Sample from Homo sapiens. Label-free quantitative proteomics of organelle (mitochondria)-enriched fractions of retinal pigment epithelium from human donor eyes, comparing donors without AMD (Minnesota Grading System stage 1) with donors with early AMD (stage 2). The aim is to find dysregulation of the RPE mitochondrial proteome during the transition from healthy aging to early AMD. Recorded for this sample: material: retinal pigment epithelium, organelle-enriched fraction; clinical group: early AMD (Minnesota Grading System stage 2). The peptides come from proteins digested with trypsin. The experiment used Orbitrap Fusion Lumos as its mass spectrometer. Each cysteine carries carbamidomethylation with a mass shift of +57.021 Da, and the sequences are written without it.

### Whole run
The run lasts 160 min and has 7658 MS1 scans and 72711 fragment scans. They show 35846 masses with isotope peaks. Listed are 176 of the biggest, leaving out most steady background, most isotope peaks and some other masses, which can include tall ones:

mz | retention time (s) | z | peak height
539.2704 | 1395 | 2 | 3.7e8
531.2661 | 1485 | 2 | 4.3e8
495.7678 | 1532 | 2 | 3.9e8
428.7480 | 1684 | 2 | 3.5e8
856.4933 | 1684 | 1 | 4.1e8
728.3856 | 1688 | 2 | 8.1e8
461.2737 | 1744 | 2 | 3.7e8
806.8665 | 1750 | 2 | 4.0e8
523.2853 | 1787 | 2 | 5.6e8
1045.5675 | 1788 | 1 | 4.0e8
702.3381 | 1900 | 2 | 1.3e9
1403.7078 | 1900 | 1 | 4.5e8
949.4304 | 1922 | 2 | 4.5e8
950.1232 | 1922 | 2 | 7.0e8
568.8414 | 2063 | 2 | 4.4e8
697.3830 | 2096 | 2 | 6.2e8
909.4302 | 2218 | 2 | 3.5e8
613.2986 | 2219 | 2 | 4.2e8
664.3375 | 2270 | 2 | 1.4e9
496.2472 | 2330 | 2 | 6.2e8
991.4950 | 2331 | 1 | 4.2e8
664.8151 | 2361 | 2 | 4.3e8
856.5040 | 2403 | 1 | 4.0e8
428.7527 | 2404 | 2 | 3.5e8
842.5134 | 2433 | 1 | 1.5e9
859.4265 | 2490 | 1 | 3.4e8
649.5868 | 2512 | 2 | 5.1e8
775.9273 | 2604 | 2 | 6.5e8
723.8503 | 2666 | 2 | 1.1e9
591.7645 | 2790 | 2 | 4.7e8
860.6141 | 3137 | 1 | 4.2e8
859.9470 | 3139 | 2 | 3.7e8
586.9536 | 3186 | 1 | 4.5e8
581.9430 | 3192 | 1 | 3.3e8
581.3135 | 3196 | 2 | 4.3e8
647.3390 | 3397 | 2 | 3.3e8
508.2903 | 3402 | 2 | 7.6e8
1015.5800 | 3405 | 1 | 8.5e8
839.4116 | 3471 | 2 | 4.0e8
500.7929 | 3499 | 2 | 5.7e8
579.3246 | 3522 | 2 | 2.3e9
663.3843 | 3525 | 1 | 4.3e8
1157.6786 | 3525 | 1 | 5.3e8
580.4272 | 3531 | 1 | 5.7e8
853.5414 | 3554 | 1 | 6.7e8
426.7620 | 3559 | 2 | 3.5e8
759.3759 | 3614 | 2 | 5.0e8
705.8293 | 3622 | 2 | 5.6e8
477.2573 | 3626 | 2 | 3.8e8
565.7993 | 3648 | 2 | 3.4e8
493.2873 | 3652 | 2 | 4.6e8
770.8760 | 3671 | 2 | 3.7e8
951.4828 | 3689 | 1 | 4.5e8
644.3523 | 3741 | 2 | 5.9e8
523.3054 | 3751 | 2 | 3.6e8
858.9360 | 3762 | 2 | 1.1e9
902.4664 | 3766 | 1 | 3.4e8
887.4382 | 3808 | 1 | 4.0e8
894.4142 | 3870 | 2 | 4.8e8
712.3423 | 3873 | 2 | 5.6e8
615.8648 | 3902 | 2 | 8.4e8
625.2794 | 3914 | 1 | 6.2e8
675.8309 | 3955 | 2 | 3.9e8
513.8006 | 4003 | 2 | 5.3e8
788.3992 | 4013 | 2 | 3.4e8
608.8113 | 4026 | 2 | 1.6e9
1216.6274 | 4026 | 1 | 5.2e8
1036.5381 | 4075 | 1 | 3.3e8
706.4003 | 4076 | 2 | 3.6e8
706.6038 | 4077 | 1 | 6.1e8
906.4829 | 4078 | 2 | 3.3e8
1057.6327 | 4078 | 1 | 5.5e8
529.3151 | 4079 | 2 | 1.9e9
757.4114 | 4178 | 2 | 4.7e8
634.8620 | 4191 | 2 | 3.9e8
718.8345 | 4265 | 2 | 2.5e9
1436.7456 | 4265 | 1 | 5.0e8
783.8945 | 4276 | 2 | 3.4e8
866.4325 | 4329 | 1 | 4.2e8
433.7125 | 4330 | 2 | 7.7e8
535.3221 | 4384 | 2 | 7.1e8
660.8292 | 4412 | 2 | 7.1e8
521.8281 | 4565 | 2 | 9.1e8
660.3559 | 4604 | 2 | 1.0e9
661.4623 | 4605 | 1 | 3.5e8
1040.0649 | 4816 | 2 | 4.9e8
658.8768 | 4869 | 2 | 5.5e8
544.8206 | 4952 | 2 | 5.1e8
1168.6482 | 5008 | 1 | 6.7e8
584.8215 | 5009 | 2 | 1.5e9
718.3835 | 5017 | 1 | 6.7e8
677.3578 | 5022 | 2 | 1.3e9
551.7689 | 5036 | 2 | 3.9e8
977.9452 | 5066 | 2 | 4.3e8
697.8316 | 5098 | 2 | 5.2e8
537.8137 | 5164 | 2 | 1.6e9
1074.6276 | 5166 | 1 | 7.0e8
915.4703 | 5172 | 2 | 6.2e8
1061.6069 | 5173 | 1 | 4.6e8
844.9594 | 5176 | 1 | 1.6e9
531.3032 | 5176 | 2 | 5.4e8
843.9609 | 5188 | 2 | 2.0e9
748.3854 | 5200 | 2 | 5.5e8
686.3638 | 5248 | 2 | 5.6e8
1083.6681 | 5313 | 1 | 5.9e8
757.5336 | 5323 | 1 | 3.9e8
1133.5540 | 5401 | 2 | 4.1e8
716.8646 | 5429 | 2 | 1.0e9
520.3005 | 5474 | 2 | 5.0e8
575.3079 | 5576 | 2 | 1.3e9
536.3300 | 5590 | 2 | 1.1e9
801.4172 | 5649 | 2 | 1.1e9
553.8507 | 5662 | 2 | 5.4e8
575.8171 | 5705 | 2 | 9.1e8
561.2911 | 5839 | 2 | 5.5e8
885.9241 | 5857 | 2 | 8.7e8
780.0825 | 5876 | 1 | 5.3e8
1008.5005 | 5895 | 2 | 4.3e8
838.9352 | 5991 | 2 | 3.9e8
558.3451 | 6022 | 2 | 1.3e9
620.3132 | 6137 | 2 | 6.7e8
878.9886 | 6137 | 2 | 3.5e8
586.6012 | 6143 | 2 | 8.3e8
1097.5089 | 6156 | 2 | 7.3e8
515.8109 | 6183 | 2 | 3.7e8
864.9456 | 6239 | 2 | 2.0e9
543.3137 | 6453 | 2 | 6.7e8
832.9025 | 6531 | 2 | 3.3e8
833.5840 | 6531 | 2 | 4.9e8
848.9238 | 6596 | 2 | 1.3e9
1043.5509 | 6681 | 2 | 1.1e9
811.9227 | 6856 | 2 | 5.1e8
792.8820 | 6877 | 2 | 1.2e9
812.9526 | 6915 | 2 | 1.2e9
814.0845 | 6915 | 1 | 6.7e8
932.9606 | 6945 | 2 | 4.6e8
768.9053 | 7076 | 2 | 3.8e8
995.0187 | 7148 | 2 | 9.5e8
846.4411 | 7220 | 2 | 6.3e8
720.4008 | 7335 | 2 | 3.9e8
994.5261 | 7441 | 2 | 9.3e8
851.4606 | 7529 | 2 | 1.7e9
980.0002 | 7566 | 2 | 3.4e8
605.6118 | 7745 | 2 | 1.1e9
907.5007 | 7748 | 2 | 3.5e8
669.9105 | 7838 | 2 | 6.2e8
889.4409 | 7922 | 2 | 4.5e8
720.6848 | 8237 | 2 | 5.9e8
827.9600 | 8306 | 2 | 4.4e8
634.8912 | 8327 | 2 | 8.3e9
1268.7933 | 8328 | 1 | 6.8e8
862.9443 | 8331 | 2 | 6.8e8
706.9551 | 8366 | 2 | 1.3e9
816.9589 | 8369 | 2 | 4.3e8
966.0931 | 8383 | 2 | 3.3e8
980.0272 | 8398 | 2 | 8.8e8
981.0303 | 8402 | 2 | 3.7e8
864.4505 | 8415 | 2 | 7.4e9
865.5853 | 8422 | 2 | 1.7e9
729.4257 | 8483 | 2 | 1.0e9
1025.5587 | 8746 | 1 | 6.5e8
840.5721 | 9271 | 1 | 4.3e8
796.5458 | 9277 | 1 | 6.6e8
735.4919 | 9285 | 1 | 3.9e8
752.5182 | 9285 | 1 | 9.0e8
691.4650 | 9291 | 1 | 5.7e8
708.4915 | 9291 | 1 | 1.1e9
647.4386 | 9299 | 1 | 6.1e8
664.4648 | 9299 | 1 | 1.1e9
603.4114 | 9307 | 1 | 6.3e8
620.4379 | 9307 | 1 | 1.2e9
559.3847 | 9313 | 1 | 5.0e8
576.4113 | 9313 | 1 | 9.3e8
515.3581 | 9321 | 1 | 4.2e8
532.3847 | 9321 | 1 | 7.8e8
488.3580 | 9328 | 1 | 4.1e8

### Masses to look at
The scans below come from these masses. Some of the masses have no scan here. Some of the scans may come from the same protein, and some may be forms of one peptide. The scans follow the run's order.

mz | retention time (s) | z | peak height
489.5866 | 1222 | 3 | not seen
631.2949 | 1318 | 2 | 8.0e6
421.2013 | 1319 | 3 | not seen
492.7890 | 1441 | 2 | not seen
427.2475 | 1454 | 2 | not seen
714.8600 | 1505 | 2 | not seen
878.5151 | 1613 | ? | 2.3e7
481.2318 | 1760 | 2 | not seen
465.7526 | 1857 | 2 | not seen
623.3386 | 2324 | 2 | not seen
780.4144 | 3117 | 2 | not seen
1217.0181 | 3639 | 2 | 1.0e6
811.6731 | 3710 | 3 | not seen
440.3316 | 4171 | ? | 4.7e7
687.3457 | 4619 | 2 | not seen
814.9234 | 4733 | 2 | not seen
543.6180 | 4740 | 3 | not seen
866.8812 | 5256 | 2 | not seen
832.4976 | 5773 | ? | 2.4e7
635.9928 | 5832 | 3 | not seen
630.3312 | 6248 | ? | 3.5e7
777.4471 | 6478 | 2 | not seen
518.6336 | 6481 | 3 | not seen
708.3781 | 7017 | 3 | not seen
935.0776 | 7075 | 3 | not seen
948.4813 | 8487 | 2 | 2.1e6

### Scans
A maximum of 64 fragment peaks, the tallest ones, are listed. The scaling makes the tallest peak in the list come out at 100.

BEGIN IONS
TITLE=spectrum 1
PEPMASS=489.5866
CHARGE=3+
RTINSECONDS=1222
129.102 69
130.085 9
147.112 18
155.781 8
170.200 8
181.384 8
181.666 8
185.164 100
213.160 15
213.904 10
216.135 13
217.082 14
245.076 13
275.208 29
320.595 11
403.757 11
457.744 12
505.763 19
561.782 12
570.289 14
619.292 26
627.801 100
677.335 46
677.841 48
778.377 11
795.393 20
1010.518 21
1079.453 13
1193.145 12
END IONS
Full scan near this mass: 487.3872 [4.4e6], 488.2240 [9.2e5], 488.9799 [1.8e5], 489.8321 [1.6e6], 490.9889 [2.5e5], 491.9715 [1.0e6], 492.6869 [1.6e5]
Match: IVDESKNYQDKK (99%)
Protein: Rod cGMP-specific 3',5'-cyclic phosphodiesterase subunit beta (PDE6B, P35913)
Identified fragments: 147.112 is y1 +K, 275.208 is y2 +K, 795.393 is y6, 1010.518 is y8 +SK, 505.763 is y8++, 570.289 is y9++ +E, 627.801 is y10++ +D, 677.335 is y11++ +V, 213.160 is b2 +IV, 129.102 is y1-H2O, 130.085 is y1-NH3, 778.377 is y6-NH3, 561.782 is y9-NH3++, 619.292 is y10-NH3++, 185.164 is a2, 216.135 is int SK, 217.082 is int ES, 245.076 is int DE, 677.841 is y11++ isotope

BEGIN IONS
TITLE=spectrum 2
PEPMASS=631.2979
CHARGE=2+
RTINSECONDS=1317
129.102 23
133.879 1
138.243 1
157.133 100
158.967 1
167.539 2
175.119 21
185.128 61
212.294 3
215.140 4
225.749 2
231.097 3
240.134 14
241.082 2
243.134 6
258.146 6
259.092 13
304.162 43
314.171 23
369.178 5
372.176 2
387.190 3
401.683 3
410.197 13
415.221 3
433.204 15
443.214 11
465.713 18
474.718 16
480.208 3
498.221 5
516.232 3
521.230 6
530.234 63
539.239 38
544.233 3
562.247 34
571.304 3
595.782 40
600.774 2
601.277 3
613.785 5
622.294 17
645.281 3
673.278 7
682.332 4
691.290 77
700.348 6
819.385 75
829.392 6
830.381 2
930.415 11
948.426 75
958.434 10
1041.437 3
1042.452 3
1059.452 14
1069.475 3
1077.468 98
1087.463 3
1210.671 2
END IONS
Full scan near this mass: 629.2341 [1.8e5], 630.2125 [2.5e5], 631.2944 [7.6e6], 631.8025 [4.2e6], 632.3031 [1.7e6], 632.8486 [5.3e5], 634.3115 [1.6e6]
Match: ALEEKEEEER (99%)
Protein: Rod cGMP-specific 3',5'-cyclic phosphodiesterase subunit beta (PDE6B, P35913)
Identified fragments: 175.119 is y1 +R, 304.162 is y2 +E, 433.204 is y3 +E, 562.247 is y4 +E, 691.290 is y5 +E, 819.385 is y6 +K, 410.197 is y6++, 948.426 is y7 +E, 474.718 is y7++, 1077.468 is y8 +E, 539.239 is y8++, 595.782 is y9++ +L, 185.128 is b2 +AL, 314.171 is b3 +E, 443.214 is b4 +E, 571.304 is b5 +K, 700.348 is b6 +E, 829.392 is b7 +E, 958.434 is b8 +E, 544.233 is y4-H2O, 673.278 is y5-H2O, 401.683 is y6-NH3++, 930.415 is y7-H2O, 465.713 is y7-H2O++, 1059.452 is y8-H2O, 530.234 is y8-H2O++, 1069.475 is b9-H2O, 157.133 is a2, 415.221 is a4, 622.294 is p-H2O++, 215.140 is int LE-CO, 231.097 is int EE-CO, 240.134 is int EK-H2O, 241.082 is int EE-H2O, 243.134 is int LE, 258.146 is int EK, 259.092 is int EE, 369.178 is int EEK-H2O, 372.176 is int LEE, 387.190 is int EEK, 516.232 is int EEKE

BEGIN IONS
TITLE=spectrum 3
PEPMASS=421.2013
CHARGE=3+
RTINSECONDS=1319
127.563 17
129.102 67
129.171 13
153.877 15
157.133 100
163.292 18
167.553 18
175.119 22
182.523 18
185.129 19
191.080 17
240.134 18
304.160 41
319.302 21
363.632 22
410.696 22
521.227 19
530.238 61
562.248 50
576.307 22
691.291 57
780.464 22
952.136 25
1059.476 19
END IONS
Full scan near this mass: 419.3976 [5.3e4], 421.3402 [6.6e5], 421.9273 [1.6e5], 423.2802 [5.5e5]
The same neutral mass as scan 2, in a different charge state and at about the same time. Shared peaks include that scan's b2, y1, y2, y4 and y5.
Match: ALEEKEEEER (99%)
Protein: Rod cGMP-specific 3',5'-cyclic phosphodiesterase subunit beta (PDE6B, P35913)
Identified fragments: 175.119 is y1 +R, 304.160 is y2 +E, 562.248 is y4 +EE, 691.291 is y5 +E, 185.129 is b2 +AL, 530.238 is y8-H2O++, 157.133 is a2

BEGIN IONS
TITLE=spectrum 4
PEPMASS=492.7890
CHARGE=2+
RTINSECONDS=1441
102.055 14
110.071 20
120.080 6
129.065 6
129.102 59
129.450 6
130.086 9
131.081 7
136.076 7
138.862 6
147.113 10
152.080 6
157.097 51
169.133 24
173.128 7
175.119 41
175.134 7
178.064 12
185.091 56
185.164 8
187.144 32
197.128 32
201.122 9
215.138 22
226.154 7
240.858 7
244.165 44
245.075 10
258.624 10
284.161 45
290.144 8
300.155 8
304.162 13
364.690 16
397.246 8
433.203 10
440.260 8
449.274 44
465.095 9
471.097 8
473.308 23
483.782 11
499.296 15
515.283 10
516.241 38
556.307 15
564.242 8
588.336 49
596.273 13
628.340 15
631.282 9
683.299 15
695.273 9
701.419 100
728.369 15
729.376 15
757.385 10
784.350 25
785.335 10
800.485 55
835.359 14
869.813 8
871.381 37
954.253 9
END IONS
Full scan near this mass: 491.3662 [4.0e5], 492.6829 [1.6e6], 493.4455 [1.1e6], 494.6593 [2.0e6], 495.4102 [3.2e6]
Match: SPVLDTKPK (99%)
Protein: Chloride channel CLIC-like protein 1 (CLCC1, Q96S66)
Identified fragments: 147.113 is y1 +K, 244.165 is y2 +P, 473.308 is y4 +TK, 588.336 is y5 +D, 701.419 is y6 +L, 800.485 is y7 +V, 449.274 is y8++ +P, 185.091 is b2 +SP, 284.161 is b3 +V, 397.246 is b4 +L, 129.102 is y1-H2O, 130.086 is y1-NH3, 226.154 is y2-H2O, 157.097 is a2, 483.782 is p-H2O++, 169.133 is int PV-CO, 197.128 is int PV

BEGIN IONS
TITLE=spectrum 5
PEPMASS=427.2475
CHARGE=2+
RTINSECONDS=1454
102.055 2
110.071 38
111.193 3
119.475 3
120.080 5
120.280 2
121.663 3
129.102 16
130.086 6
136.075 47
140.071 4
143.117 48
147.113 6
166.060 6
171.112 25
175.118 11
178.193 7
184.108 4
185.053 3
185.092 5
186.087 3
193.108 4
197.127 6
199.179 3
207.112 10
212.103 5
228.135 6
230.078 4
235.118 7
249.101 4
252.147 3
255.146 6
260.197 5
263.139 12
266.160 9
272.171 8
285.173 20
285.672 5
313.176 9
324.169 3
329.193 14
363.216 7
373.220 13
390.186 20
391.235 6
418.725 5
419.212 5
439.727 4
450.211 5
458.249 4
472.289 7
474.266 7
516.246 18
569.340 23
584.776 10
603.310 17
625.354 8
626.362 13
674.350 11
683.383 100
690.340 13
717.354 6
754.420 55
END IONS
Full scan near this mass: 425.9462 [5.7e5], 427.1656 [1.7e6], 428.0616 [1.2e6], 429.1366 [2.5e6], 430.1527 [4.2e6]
Match: VAGGPVTPR (99%)
Protein: Retinal rod rhodopsin-sensitive cGMP 3',5'-cyclic phosphodiesterase subunit gamma (PDE6G, P18545)
Identified fragments: 175.118 is y1 +R, 272.171 is y2 +P, 373.220 is y3 +T, 472.289 is y4 +V, 569.340 is y5 +P, 285.173 is y5++, 626.362 is y6 +G, 683.383 is y7 +G, 754.420 is y8 +A, 171.112 is b2 +VA, 228.135 is b3 +G, 255.146 is y2-NH3, 143.117 is a2, 186.087 is int AGG, 197.127 is int PV, 212.103 is int GGP

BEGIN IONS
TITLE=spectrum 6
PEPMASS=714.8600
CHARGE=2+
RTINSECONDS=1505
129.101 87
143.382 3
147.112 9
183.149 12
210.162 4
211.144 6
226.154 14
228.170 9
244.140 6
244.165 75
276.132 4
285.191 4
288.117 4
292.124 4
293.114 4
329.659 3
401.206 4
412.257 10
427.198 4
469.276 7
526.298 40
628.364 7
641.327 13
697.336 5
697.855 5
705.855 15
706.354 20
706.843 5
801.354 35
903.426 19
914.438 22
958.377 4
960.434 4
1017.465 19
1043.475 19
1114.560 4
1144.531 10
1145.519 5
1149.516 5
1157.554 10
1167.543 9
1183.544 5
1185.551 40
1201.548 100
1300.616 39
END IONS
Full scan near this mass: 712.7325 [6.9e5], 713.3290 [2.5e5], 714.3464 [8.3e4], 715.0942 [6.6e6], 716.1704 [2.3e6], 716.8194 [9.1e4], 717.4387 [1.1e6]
Match: KVGTEICN(deam)GGPAPK (99%)
Protein: Rod cGMP-specific 3',5'-cyclic phosphodiesterase subunit beta (PDE6B, P35913)
Identified fragments: 147.112 is y1 +K, 244.165 is y2 +P, 412.257 is y4 +PA, 469.276 is y5 +G, 526.298 is y6 +G, 641.327 is y7 +N(deam), 801.354 is y8 +C, 914.438 is y9 +I, 1043.475 is y10 +E, 1144.531 is y11 +T, 1201.548 is y12 +G, 1300.616 is y13 +V, 228.170 is b2 +KV, 285.191 is b3 +G, 628.364 is b6 +TEI, 903.426 is b8 +CN(deam), 960.434 is b9 +G, 1017.465 is b10 +G, 1185.551 is b12 +PA, 129.101 is y1-H2O, 226.154 is y2-H2O, 1183.544 is y12-H2O, 210.162 is b2-H2O, 211.144 is b2-NH3, 1167.543 is b12-H2O, 1157.554 is a12, 705.855 is p-H2O++, 288.117 is int GTE, 706.354 is p-H2O++ isotope

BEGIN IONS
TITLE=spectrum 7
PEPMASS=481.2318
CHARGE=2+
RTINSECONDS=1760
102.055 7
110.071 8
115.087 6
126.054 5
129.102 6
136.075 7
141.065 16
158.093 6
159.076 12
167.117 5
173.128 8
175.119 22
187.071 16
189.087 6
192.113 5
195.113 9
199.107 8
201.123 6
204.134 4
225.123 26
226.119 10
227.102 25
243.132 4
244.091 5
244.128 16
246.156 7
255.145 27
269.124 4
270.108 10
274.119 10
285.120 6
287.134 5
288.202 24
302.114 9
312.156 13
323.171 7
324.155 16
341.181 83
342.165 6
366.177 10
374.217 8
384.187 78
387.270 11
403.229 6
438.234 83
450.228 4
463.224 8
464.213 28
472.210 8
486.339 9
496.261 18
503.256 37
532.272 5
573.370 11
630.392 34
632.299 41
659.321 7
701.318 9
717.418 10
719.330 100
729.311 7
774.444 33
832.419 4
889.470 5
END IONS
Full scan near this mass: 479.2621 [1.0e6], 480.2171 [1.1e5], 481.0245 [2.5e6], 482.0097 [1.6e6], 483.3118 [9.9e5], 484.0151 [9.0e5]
Match: (ac)-SLSEEQAR (99%)
Protein: Rod cGMP-specific 3',5'-cyclic phosphodiesterase subunit beta (PDE6B, P35913)
Identified fragments: 175.119 is y1 +R, 246.156 is y2 +A, 374.217 is y3 +Q, 503.256 is y4 +E, 632.299 is y5 +E, 719.330 is y6 +S, 832.419 is y7 +L, 243.132 is b2 +(ac)-SL, 158.093 is y1-NH3, 701.318 is y6-H2O, 225.123 is b2-H2O, 312.156 is b3-H2O, 102.055 is a1

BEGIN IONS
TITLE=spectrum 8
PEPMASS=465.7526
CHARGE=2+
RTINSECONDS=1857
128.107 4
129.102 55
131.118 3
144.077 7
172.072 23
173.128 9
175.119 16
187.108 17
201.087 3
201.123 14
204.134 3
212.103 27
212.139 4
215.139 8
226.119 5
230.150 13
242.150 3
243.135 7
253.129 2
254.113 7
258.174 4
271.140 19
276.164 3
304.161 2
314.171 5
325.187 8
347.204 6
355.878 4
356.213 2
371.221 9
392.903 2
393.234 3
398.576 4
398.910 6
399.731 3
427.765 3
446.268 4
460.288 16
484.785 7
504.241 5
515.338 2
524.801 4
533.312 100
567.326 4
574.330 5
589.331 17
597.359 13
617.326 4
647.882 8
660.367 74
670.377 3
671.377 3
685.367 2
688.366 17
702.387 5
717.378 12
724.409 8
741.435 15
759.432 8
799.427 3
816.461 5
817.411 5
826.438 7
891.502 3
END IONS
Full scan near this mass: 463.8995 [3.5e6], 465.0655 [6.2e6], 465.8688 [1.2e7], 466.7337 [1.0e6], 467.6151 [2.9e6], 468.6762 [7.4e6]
Match: NGVAELATR (99%)
Protein: Rod cGMP-specific 3',5'-cyclic phosphodiesterase subunit beta (PDE6B, P35913)
Identified fragments: 175.119 is y1 +R, 276.164 is y2 +T, 347.204 is y3 +A, 460.288 is y4 +L, 589.331 is y5 +E, 660.367 is y6 +A, 759.432 is y7 +V, 816.461 is y8 +G, 172.072 is b2 +NG, 271.140 is b3 +V, 799.427 is y8-NH3, 399.731 is y8-H2O++, 253.129 is b3-H2O, 254.113 is b3-NH3, 144.077 is a2, 314.171 is int AEL

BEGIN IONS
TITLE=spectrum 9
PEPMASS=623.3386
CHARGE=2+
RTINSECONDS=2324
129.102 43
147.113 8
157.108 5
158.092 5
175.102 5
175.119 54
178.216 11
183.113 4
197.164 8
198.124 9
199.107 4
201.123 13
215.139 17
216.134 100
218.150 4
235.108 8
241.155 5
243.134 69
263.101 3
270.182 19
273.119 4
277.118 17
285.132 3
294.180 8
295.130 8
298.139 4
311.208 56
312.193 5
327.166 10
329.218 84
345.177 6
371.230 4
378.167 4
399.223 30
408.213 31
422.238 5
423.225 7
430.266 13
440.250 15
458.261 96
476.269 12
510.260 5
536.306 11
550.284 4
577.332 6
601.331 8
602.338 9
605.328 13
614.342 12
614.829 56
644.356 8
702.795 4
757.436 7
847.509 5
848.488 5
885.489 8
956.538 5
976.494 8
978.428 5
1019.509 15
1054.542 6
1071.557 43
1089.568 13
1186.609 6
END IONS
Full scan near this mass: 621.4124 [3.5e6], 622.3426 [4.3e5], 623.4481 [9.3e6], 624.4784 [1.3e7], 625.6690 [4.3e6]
Match: RLCTLLQADR (99%)
Protein: Rod cGMP-specific 3',5'-cyclic phosphodiesterase subunit beta (PDE6B, P35913)
Identified fragments: 175.119 is y1 +R, 976.494 is y8, 1089.568 is y9 +L, 644.356 is b5, 757.436 is b6 +L, 885.489 is b7 +Q, 956.538 is b8 +A, 1071.557 is b9 +D, 157.108 is y1-H2O, 158.092 is y1-NH3, 273.119 is y2-NH3, 1054.542 is b9-NH3, 614.342 is p-H2O++, 614.829 is p-NH3++

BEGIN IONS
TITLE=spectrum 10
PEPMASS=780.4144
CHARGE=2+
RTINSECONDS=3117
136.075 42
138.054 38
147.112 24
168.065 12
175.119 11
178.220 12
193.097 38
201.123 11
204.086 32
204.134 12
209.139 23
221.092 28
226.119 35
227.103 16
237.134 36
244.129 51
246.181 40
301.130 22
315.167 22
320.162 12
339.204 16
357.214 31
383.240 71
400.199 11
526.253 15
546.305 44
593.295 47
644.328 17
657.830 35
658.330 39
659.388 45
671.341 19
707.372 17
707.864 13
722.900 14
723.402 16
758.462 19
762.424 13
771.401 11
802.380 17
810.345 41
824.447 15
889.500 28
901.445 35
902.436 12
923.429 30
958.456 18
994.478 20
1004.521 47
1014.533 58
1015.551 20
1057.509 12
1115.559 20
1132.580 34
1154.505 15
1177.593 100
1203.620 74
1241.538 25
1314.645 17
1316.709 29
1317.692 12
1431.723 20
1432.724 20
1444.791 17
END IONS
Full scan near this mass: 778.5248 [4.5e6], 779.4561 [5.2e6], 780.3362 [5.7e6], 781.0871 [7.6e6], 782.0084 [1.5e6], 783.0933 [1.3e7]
Match: KDIAQDMVLYHVK (99%)
Protein: Rod cGMP-specific 3',5'-cyclic phosphodiesterase subunit beta (PDE6B, P35913)
Identified fragments: 147.112 is y1 +K, 246.181 is y2 +V, 383.240 is y3 +H, 546.305 is y4 +Y, 659.388 is y5 +L, 758.462 is y6 +V, 889.500 is y7 +M, 1004.521 is y8 +D, 1132.580 is y9 +Q, 1203.620 is y10 +A, 1316.709 is y11 +I, 1431.723 is y12 +D, 244.129 is b2 +KD, 357.214 is b3 +I, 671.341 is b6 +AQD, 802.380 is b7 +M, 901.445 is b8 +V, 1014.533 is b9 +L, 1177.593 is b10 +Y, 1314.645 is b11 +H, 657.830 is b11++, 707.372 is b12++ +V, 1115.559 is y9-NH3, 707.864 is y12-NH3++, 226.119 is b2-H2O, 227.103 is b2-NH3, 339.204 is b3-H2O, 771.401 is p-H2O++, 209.139 is int HV-CO, 237.134 is int HV, 301.130 is int YH, 400.199 is int YHV, 136.075 is immonium Y, 658.330 is b11++ isotope, 1432.724 is y12 isotope
Apparently also in the isolation window: GYVSCALGCPYEGK [z=2] - 204.134 is y2, 221.092 is b2, 320.162 is b3, 593.295 is y5, 810.345 is y7, 923.429 is y8, 1154.505 is y10, 1241.538 is y11

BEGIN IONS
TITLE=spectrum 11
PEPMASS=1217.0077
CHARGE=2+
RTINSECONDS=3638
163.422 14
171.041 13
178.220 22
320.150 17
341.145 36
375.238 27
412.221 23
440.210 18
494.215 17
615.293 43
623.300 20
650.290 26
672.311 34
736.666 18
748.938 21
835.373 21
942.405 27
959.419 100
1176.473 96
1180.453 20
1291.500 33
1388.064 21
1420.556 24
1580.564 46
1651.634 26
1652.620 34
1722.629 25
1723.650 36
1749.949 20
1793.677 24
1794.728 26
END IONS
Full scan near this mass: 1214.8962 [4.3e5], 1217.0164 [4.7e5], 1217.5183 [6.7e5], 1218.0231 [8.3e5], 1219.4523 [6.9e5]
Match: LSPENVAAACEDGCPPDCDSLR (90%)
Protein: Rod cGMP-specific 3',5'-cyclic phosphodiesterase subunit beta (PDE6B, P35913)
Identified fragments: 375.238 is y3 +SLR, 650.290 is y5 +CD, 959.419 is y8 +PPD, 1176.473 is y10 +GC, 1291.500 is y11 +D, 1420.556 is y12 +E, 1580.564 is y13 +C, 1651.634 is y14 +A, 1722.629 is y15 +A, 1793.677 is y16 +A, 942.405 is y8-NH3, 623.300 is b6-NH3, 341.145 is int PEN, 440.210 is int PENV

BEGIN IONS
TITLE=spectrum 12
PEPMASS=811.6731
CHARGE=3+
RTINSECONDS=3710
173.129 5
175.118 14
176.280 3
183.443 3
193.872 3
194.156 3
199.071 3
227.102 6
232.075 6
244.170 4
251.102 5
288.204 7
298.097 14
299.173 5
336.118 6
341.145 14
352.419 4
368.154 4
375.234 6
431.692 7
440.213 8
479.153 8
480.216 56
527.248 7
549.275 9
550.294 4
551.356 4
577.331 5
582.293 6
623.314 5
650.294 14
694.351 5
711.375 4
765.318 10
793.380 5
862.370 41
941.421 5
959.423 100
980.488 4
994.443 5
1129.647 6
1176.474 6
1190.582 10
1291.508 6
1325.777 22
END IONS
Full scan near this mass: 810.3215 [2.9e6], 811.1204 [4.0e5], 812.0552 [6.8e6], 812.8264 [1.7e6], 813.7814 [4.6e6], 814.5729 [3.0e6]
The same neutral mass as scan 11, in a different charge state. Recurring here: that scan's y3, y5, y8, y10 and y11.
Match: LSPENVAAACEDGCPPDCDSLR (90%)
Protein: Rod cGMP-specific 3',5'-cyclic phosphodiesterase subunit beta (PDE6B, P35913)
Identified fragments: 175.118 is y1 +R, 288.204 is y2 +L, 375.234 is y3 +S, 650.294 is y5 +CD, 765.318 is y6 +D, 862.370 is y7 +P, 431.692 is y7++, 959.423 is y8 +P, 480.216 is y8++, 1176.474 is y10 +GC, 1291.508 is y11 +D, 711.375 is b7, 941.421 is y8-H2O, 623.314 is b6-NH3, 694.351 is b7-NH3, 173.129 is a2, 227.102 is int PE, 232.075 is int AC, 341.145 is int PEN, 440.213 is int PENV

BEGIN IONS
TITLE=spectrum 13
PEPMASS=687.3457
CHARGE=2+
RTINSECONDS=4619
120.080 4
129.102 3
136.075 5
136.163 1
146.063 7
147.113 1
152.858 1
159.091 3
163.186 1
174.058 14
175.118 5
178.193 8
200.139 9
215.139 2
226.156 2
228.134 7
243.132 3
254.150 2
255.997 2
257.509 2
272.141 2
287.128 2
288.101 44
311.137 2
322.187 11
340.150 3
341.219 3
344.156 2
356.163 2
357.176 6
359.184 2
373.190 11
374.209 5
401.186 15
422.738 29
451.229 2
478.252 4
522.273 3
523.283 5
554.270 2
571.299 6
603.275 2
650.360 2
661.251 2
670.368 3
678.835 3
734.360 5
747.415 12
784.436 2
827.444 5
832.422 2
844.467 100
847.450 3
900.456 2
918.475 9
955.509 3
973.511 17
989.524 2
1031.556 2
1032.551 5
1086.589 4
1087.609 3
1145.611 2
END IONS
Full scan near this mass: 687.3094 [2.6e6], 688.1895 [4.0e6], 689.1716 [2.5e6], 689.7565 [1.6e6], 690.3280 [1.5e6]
Match: (ac)-MNLEPPKAEFR (99%)
Protein: Retinal rod rhodopsin-sensitive cGMP 3',5'-cyclic phosphodiesterase subunit gamma (PDE6G, P18545)
Identified fragments: 175.118 is y1 +R, 322.187 is y2 +F, 451.229 is y3 +E, 522.273 is y4 +A, 650.360 is y5 +K, 747.415 is y6 +P, 374.209 is y6++, 844.467 is y7 +P, 422.738 is y7++, 973.511 is y8 +E, 1086.589 is y9 +L, 174.058 is b1 +(ac)-M, 288.101 is b2 +N, 401.186 is b3 +L, 827.444 is y7-NH3, 955.509 is y8-H2O, 478.252 is y8-H2O++, 146.063 is a1, 373.190 is a3, 678.835 is p-NH3++, 200.139 is int KA, 215.139 is int LE-CO, 226.156 is int PK, 228.134 is int NL, 243.132 is int LE, 357.176 is int NLE, 523.283 is int PPKAE, 120.080 is immonium F

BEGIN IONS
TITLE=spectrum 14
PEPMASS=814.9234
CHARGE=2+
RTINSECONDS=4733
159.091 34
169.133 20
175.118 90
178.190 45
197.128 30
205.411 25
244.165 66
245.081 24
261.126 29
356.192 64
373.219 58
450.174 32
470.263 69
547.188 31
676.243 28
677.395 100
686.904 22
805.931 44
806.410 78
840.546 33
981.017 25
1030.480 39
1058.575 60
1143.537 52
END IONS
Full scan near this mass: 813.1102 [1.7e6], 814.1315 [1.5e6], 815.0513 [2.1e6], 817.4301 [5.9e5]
Match: CDRDEIQLILPTR (99%)
Protein: Rod cGMP-specific 3',5'-cyclic phosphodiesterase subunit beta (PDE6B, P35913)
Identified fragments: 175.118 is y1 +R, 373.219 is y3 +PT, 840.546 is y7, 677.395 is y11++, 547.188 is b4, 676.243 is b5 +E, 1030.480 is b8 +IQL, 1143.537 is b9 +I, 356.192 is y3-NH3, 805.931 is p-H2O++, 806.410 is p-NH3++

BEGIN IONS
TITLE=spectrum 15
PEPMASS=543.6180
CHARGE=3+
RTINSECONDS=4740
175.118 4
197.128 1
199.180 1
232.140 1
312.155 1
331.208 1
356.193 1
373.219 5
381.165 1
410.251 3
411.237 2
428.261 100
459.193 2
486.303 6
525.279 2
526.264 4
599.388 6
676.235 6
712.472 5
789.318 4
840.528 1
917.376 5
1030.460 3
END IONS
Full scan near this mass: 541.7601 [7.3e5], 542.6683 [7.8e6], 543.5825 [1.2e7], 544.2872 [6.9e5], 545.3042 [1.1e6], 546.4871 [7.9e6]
Same neutral mass as scan 14, at another charge and at about the same time. Recurring here: scan 14's b5, b8, y1, y3 and y7.
Match: CDRDEIQLILPTR (99%)
Protein: Rod cGMP-specific 3',5'-cyclic phosphodiesterase subunit beta (PDE6B, P35913)
Identified fragments: 175.118 is y1 +R, 373.219 is y3 +PT, 486.303 is y4 +L, 599.388 is y5 +I, 712.472 is y6 +L, 840.528 is y7 +Q, 676.235 is b5, 789.318 is b6 +I, 917.376 is b7 +Q, 459.193 is b7++, 1030.460 is b8 +L, 356.193 is y3-NH3

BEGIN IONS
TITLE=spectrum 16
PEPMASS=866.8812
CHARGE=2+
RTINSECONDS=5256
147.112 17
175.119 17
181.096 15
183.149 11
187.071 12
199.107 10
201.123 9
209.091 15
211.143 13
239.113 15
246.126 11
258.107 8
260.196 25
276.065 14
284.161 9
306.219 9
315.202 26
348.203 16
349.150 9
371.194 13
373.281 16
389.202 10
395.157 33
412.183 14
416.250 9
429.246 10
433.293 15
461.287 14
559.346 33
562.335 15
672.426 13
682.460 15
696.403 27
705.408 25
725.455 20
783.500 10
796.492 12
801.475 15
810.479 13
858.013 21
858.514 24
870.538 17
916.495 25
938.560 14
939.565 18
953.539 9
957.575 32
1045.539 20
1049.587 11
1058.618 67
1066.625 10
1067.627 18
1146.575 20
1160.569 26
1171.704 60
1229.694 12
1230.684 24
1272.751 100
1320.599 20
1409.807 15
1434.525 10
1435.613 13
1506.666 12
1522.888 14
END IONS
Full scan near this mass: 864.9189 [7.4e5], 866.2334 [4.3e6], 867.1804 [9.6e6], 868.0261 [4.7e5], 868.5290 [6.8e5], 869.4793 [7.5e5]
Match: EPADCDEDELGEILK (99%)
Protein: Rod cGMP-specific 3',5'-cyclic phosphodiesterase subunit beta (PDE6B, P35913)
Identified fragments: 147.112 is y1 +K, 260.196 is y2 +L, 373.281 is y3 +I, 559.346 is y5 +GE, 672.426 is y6 +L, 801.475 is y7 +E, 916.495 is y8 +D, 1045.539 is y9 +E, 1160.569 is y10 +D, 1320.599 is y11 +C, 1435.613 is y12 +D, 1506.666 is y13 +A, 209.091 is b2-H2O, 395.157 is b4-H2O, 199.107 is a2
Apparently also in the isolation window: LPLHTLTSSTPVVLVR [z=2] - 175.119 is y1, 211.143 is b2, 461.287 is b4, 562.335 is b5, 682.460 is y6, 870.538 is y8, 957.575 is y9, 1058.618 is y10, 1171.704 is y11, 1272.751 is y12, 1409.807 is y13, 1522.888 is y14

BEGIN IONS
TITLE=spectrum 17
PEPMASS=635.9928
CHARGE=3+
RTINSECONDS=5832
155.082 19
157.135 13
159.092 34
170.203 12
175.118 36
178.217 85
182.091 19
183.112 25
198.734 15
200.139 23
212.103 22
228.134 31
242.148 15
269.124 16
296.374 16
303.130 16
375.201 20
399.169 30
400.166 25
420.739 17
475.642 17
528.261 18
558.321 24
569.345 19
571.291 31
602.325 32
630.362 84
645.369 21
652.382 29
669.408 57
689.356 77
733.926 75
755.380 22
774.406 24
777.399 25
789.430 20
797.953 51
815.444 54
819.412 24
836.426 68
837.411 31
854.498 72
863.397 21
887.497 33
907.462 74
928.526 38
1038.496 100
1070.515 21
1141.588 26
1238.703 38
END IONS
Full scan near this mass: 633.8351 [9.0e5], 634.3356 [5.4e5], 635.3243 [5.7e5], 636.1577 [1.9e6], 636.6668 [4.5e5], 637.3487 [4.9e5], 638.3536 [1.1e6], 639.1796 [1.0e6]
Match: INKPGNMIMAFSNLAER (99%)
Protein: Ubiquitin conjugation factor E4 A (UBE4A, Q14139)
Identified fragments: 175.118 is y1 +R, 375.201 is y3 +AE, 602.325 is y5 +NL, 689.356 is y6 +S, 836.426 is y7 +F, 907.462 is y8 +A, 1038.496 is y9 +M, 228.134 is b2 +IN, 755.380 is b7, 200.139 is a2, 269.124 is int PGN, 400.166 is int PGNM

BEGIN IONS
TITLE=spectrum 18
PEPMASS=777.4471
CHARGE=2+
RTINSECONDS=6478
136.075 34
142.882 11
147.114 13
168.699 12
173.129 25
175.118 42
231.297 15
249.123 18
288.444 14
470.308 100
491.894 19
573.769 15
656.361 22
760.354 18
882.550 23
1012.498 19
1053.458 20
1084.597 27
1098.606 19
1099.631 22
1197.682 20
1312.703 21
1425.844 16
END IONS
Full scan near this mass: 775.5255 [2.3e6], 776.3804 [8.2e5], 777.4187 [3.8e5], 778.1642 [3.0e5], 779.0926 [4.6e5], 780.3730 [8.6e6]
Match: KLDVTDLLADPVVR (99%)
Protein: Stearoyl-CoA desaturase 5 (SCD5, Q86SK9)
Identified fragments: 175.118 is y1 +R, 470.308 is y4 +PVV, 656.361 is y6 +AD, 882.550 is y8 +LL, 1098.606 is y10 +TD, 1197.682 is y11 +V, 1312.703 is y12 +D, 1084.597 is b10

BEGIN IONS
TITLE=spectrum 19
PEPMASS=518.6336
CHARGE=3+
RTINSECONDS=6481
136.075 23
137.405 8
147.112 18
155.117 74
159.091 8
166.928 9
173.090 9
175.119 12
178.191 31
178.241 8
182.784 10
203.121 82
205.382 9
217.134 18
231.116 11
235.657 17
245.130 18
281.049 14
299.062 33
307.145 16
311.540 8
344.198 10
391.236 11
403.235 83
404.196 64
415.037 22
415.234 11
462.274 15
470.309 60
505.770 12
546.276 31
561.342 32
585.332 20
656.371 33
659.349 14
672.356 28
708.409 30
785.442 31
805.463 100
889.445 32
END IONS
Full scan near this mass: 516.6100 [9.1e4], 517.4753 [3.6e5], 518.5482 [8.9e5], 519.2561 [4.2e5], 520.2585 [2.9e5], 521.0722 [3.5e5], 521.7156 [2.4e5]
The same neutral mass as scan 18, in a different charge state and at about the same time. Shared peaks include scan 18's y1, y4 and y6.
Match: KLDVTDLLADPVVR (90%)
Protein: Stearoyl-CoA desaturase 5 (SCD5, Q86SK9)
Identified fragments: 175.119 is y1 +R, 470.309 is y4 +PVV, 235.657 is y4++, 585.332 is y5 +D, 656.371 is y6 +A, 672.356 is b6, 785.442 is b7 +L
Apparently also in the isolation window: VMPFVAMIK [z=2] - 147.112 is y1, 231.116 is b2, 391.236 is y3, 462.274 is y4, 561.342 is y5, 708.409 is y6, 805.463 is y7

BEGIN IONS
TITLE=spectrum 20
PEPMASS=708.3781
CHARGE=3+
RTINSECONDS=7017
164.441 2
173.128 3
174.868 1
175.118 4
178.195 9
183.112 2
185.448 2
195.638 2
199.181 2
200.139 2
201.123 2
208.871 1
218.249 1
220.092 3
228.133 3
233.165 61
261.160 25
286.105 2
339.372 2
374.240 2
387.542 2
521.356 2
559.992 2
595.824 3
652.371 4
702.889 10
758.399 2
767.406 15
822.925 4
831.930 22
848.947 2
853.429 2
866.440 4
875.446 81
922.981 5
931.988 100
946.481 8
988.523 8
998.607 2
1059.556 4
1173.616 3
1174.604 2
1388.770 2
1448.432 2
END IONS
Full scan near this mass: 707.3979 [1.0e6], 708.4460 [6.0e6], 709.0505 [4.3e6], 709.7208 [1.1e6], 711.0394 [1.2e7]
Match: FLLSEETLNIYQNLNRR (99%)
Protein: Rod cGMP-specific 3',5'-cyclic phosphodiesterase subunit beta (PDE6B, P35913)
Identified fragments: 175.118 is y1 +R, 595.824 is y9++, 652.371 is y10++ +L, 702.889 is y11++ +T, 767.406 is y12++ +E, 831.930 is y13++ +E, 875.446 is y14++ +S, 931.988 is y15++ +L, 988.523 is y16++ +L, 261.160 is b2 +FL, 374.240 is b3 +L, 946.481 is y7-NH3, 1059.556 is y8-NH3, 1173.616 is y9-NH3, 758.399 is y12-H2O++, 822.925 is y13-H2O++, 866.440 is y14-H2O++, 922.981 is y15-H2O++, 233.165 is a2, 173.128 is int LS-CO, 183.112 is int LS-H2O, 200.139 is int LN-CO, 201.123 is int LS, 228.133 is int LN

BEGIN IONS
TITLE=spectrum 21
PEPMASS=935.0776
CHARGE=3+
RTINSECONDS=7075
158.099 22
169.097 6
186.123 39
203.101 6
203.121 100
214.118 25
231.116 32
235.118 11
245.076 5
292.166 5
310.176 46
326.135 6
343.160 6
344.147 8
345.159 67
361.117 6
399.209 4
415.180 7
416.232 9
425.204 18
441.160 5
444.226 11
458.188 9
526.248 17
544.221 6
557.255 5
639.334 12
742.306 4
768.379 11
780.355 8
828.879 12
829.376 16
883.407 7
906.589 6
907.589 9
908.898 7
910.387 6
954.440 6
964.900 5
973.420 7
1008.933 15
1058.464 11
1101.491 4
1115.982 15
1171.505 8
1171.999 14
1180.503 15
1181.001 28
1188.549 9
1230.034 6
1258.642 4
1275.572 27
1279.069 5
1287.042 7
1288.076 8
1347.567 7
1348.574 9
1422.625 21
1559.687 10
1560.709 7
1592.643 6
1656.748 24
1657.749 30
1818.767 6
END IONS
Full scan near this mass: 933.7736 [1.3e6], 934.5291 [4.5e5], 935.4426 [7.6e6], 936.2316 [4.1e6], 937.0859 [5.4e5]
Match: MVNVEDVAECPHFSSFADELTDYK (99%)
Protein: Rod cGMP-specific 3',5'-cyclic phosphodiesterase subunit beta (PDE6B, P35913)
Identified fragments: 310.176 is y2 +YK, 425.204 is y3 +D, 526.248 is y4 +T, 639.334 is y5 +L, 768.379 is y6 +E, 883.407 is y7 +D, 954.440 is y8 +A, 1101.491 is y9 +F, 1188.549 is y10 +S, 1275.572 is y11 +S, 1422.625 is y12 +F, 1559.687 is y13 +H, 780.355 is y13++, 1656.748 is y14 +P, 828.879 is y14++, 908.898 is y15++ +C, 973.420 is y16++ +E, 1008.933 is y17++ +A, 1058.464 is y18++ +V, 1115.982 is y19++ +D, 1180.503 is y20++ +E, 1230.034 is y21++ +V, 1287.042 is y22++ +N, 231.116 is b2 +MV, 345.159 is b3 +N, 444.226 is b4 +V, 292.166 is y2-H2O, 1171.505 is y10-NH3, 964.900 is y16-NH3++, 1171.999 is y20-NH3++, 1181.001 is b21-H2O++, 203.121 is a2, 416.232 is a4, 186.123 is int VN-CO, 214.118 is int VN, 235.118 is int PH, 245.076 is int ED, 326.135 is int VED-H2O, 343.160 is int NVE, 344.147 is int VED, 361.117 is int AEC, 415.180 is int EDVA, 458.188 is int NVED, 829.376 is y14++ isotope, 1657.749 is y14 isotope

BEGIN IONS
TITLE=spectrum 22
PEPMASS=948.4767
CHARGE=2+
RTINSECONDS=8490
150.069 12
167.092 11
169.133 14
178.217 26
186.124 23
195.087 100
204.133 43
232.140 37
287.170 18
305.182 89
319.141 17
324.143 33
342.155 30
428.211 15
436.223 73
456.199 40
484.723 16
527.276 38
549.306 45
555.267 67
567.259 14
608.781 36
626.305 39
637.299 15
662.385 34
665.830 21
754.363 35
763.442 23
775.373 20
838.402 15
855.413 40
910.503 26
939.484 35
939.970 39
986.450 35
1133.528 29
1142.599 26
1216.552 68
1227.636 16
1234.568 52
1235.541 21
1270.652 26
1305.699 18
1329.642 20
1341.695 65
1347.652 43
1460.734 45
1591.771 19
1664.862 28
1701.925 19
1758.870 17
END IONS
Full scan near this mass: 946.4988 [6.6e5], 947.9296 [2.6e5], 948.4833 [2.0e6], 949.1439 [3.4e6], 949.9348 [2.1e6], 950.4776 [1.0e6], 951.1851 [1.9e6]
Match: HGFNVAQTMFTLLMTGK (99%)
Protein: Rod cGMP-specific 3',5'-cyclic phosphodiesterase subunit beta (PDE6B, P35913)
Identified fragments: 204.133 is y2 +GK, 305.182 is y3 +T, 436.223 is y4 +M, 549.306 is y5 +L, 662.385 is y6 +L, 763.442 is y7 +T, 910.503 is y8 +F, 1142.599 is y10 +TM, 1270.652 is y11 +Q, 1341.695 is y12 +A, 1758.870 is y16, 195.087 is b2 +HG, 342.155 is b3 +F, 456.199 is b4 +N, 555.267 is b5 +V, 626.305 is b6 +A, 754.363 is b7 +Q, 855.413 is b8 +T, 428.211 is b8++, 986.450 is b9 +M, 1133.528 is b10 +F, 567.259 is b10++, 1234.568 is b11 +T, 1347.652 is b12 +L, 1460.734 is b13 +L, 1591.771 is b14 +M, 186.124 is y2-H2O, 287.170 is y3-H2O, 324.143 is b3-H2O, 484.723 is b9-H2O++, 1216.552 is b11-H2O, 608.781 is b11-H2O++, 1329.642 is b12-H2O, 838.402 is b15-NH3++, 167.092 is a2, 527.276 is a5, 939.484 is p-H2O++, 939.970 is p-NH3++, 319.141 is int GFN

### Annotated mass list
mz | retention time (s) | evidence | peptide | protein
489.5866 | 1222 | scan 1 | IVDESKNYQDKK | PDE6B
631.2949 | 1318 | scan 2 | ALEEKEEEER | PDE6B
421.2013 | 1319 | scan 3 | ALEEKEEEER | PDE6B
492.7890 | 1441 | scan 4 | SPVLDTKPK | CLCC1
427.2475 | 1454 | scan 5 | VAGGPVTPR | PDE6G
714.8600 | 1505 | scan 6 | KVGTEICN(deam)GGPAPK | PDE6B
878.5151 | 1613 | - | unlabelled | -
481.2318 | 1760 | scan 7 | (ac)-SLSEEQAR | PDE6B
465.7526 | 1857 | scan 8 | NGVAELATR | PDE6B
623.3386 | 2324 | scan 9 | RLCTLLQADR | PDE6B
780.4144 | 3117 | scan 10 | KDIAQDMVLYHVK | PDE6B
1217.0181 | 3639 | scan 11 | LSPENVAAACEDGCPPDCDSLR | PDE6B
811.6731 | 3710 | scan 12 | LSPENVAAACEDGCPPDCDSLR | PDE6B
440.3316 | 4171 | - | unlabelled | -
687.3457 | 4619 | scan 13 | (ac)-MNLEPPKAEFR | PDE6G
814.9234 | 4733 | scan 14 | CDRDEIQLILPTR | PDE6B
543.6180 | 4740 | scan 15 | CDRDEIQLILPTR | PDE6B
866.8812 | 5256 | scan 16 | EPADCDEDELGEILK | PDE6B
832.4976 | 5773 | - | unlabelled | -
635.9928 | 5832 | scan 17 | INKPGNMIMAFSNLAER | UBE4A
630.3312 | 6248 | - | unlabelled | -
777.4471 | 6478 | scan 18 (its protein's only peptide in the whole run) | KLDVTDLLADPVVR | SCD5 (rests on one peptide)
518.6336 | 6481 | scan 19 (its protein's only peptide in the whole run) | KLDVTDLLADPVVR | SCD5 (rests on one peptide)
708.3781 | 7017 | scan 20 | FLLSEETLNIYQNLNRR | PDE6B
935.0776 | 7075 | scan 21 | MVNVEDVAECPHFSSFADELTDYK | PDE6B
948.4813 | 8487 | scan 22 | HGFNVAQTMFTLLMTGK | PDE6B

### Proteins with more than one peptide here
- Scans 1, 2, 3, 6, 7, 8, 9, 10, 11, 12, 14, 15, 16, 20, 21 and 22: 13 peptides of Rod cGMP-specific 3',5'-cyclic phosphodiesterase subunit beta (PDE6B, P35913). These scans cover residues 2-9, 27-48, 82-91, 101-109, 148-171, 445-470, 476-490, 561-577, 635-651, 682-693, 820-829 and 834-847 of its 854 residues.
- Scans 5 and 13: 2 peptides of Retinal rod rhodopsin-sensitive cGMP 3',5'-cyclic phosphodiesterase subunit gamma (PDE6G, P18545). These scans cover residues 1-11 and 16-24 of its 87 residues.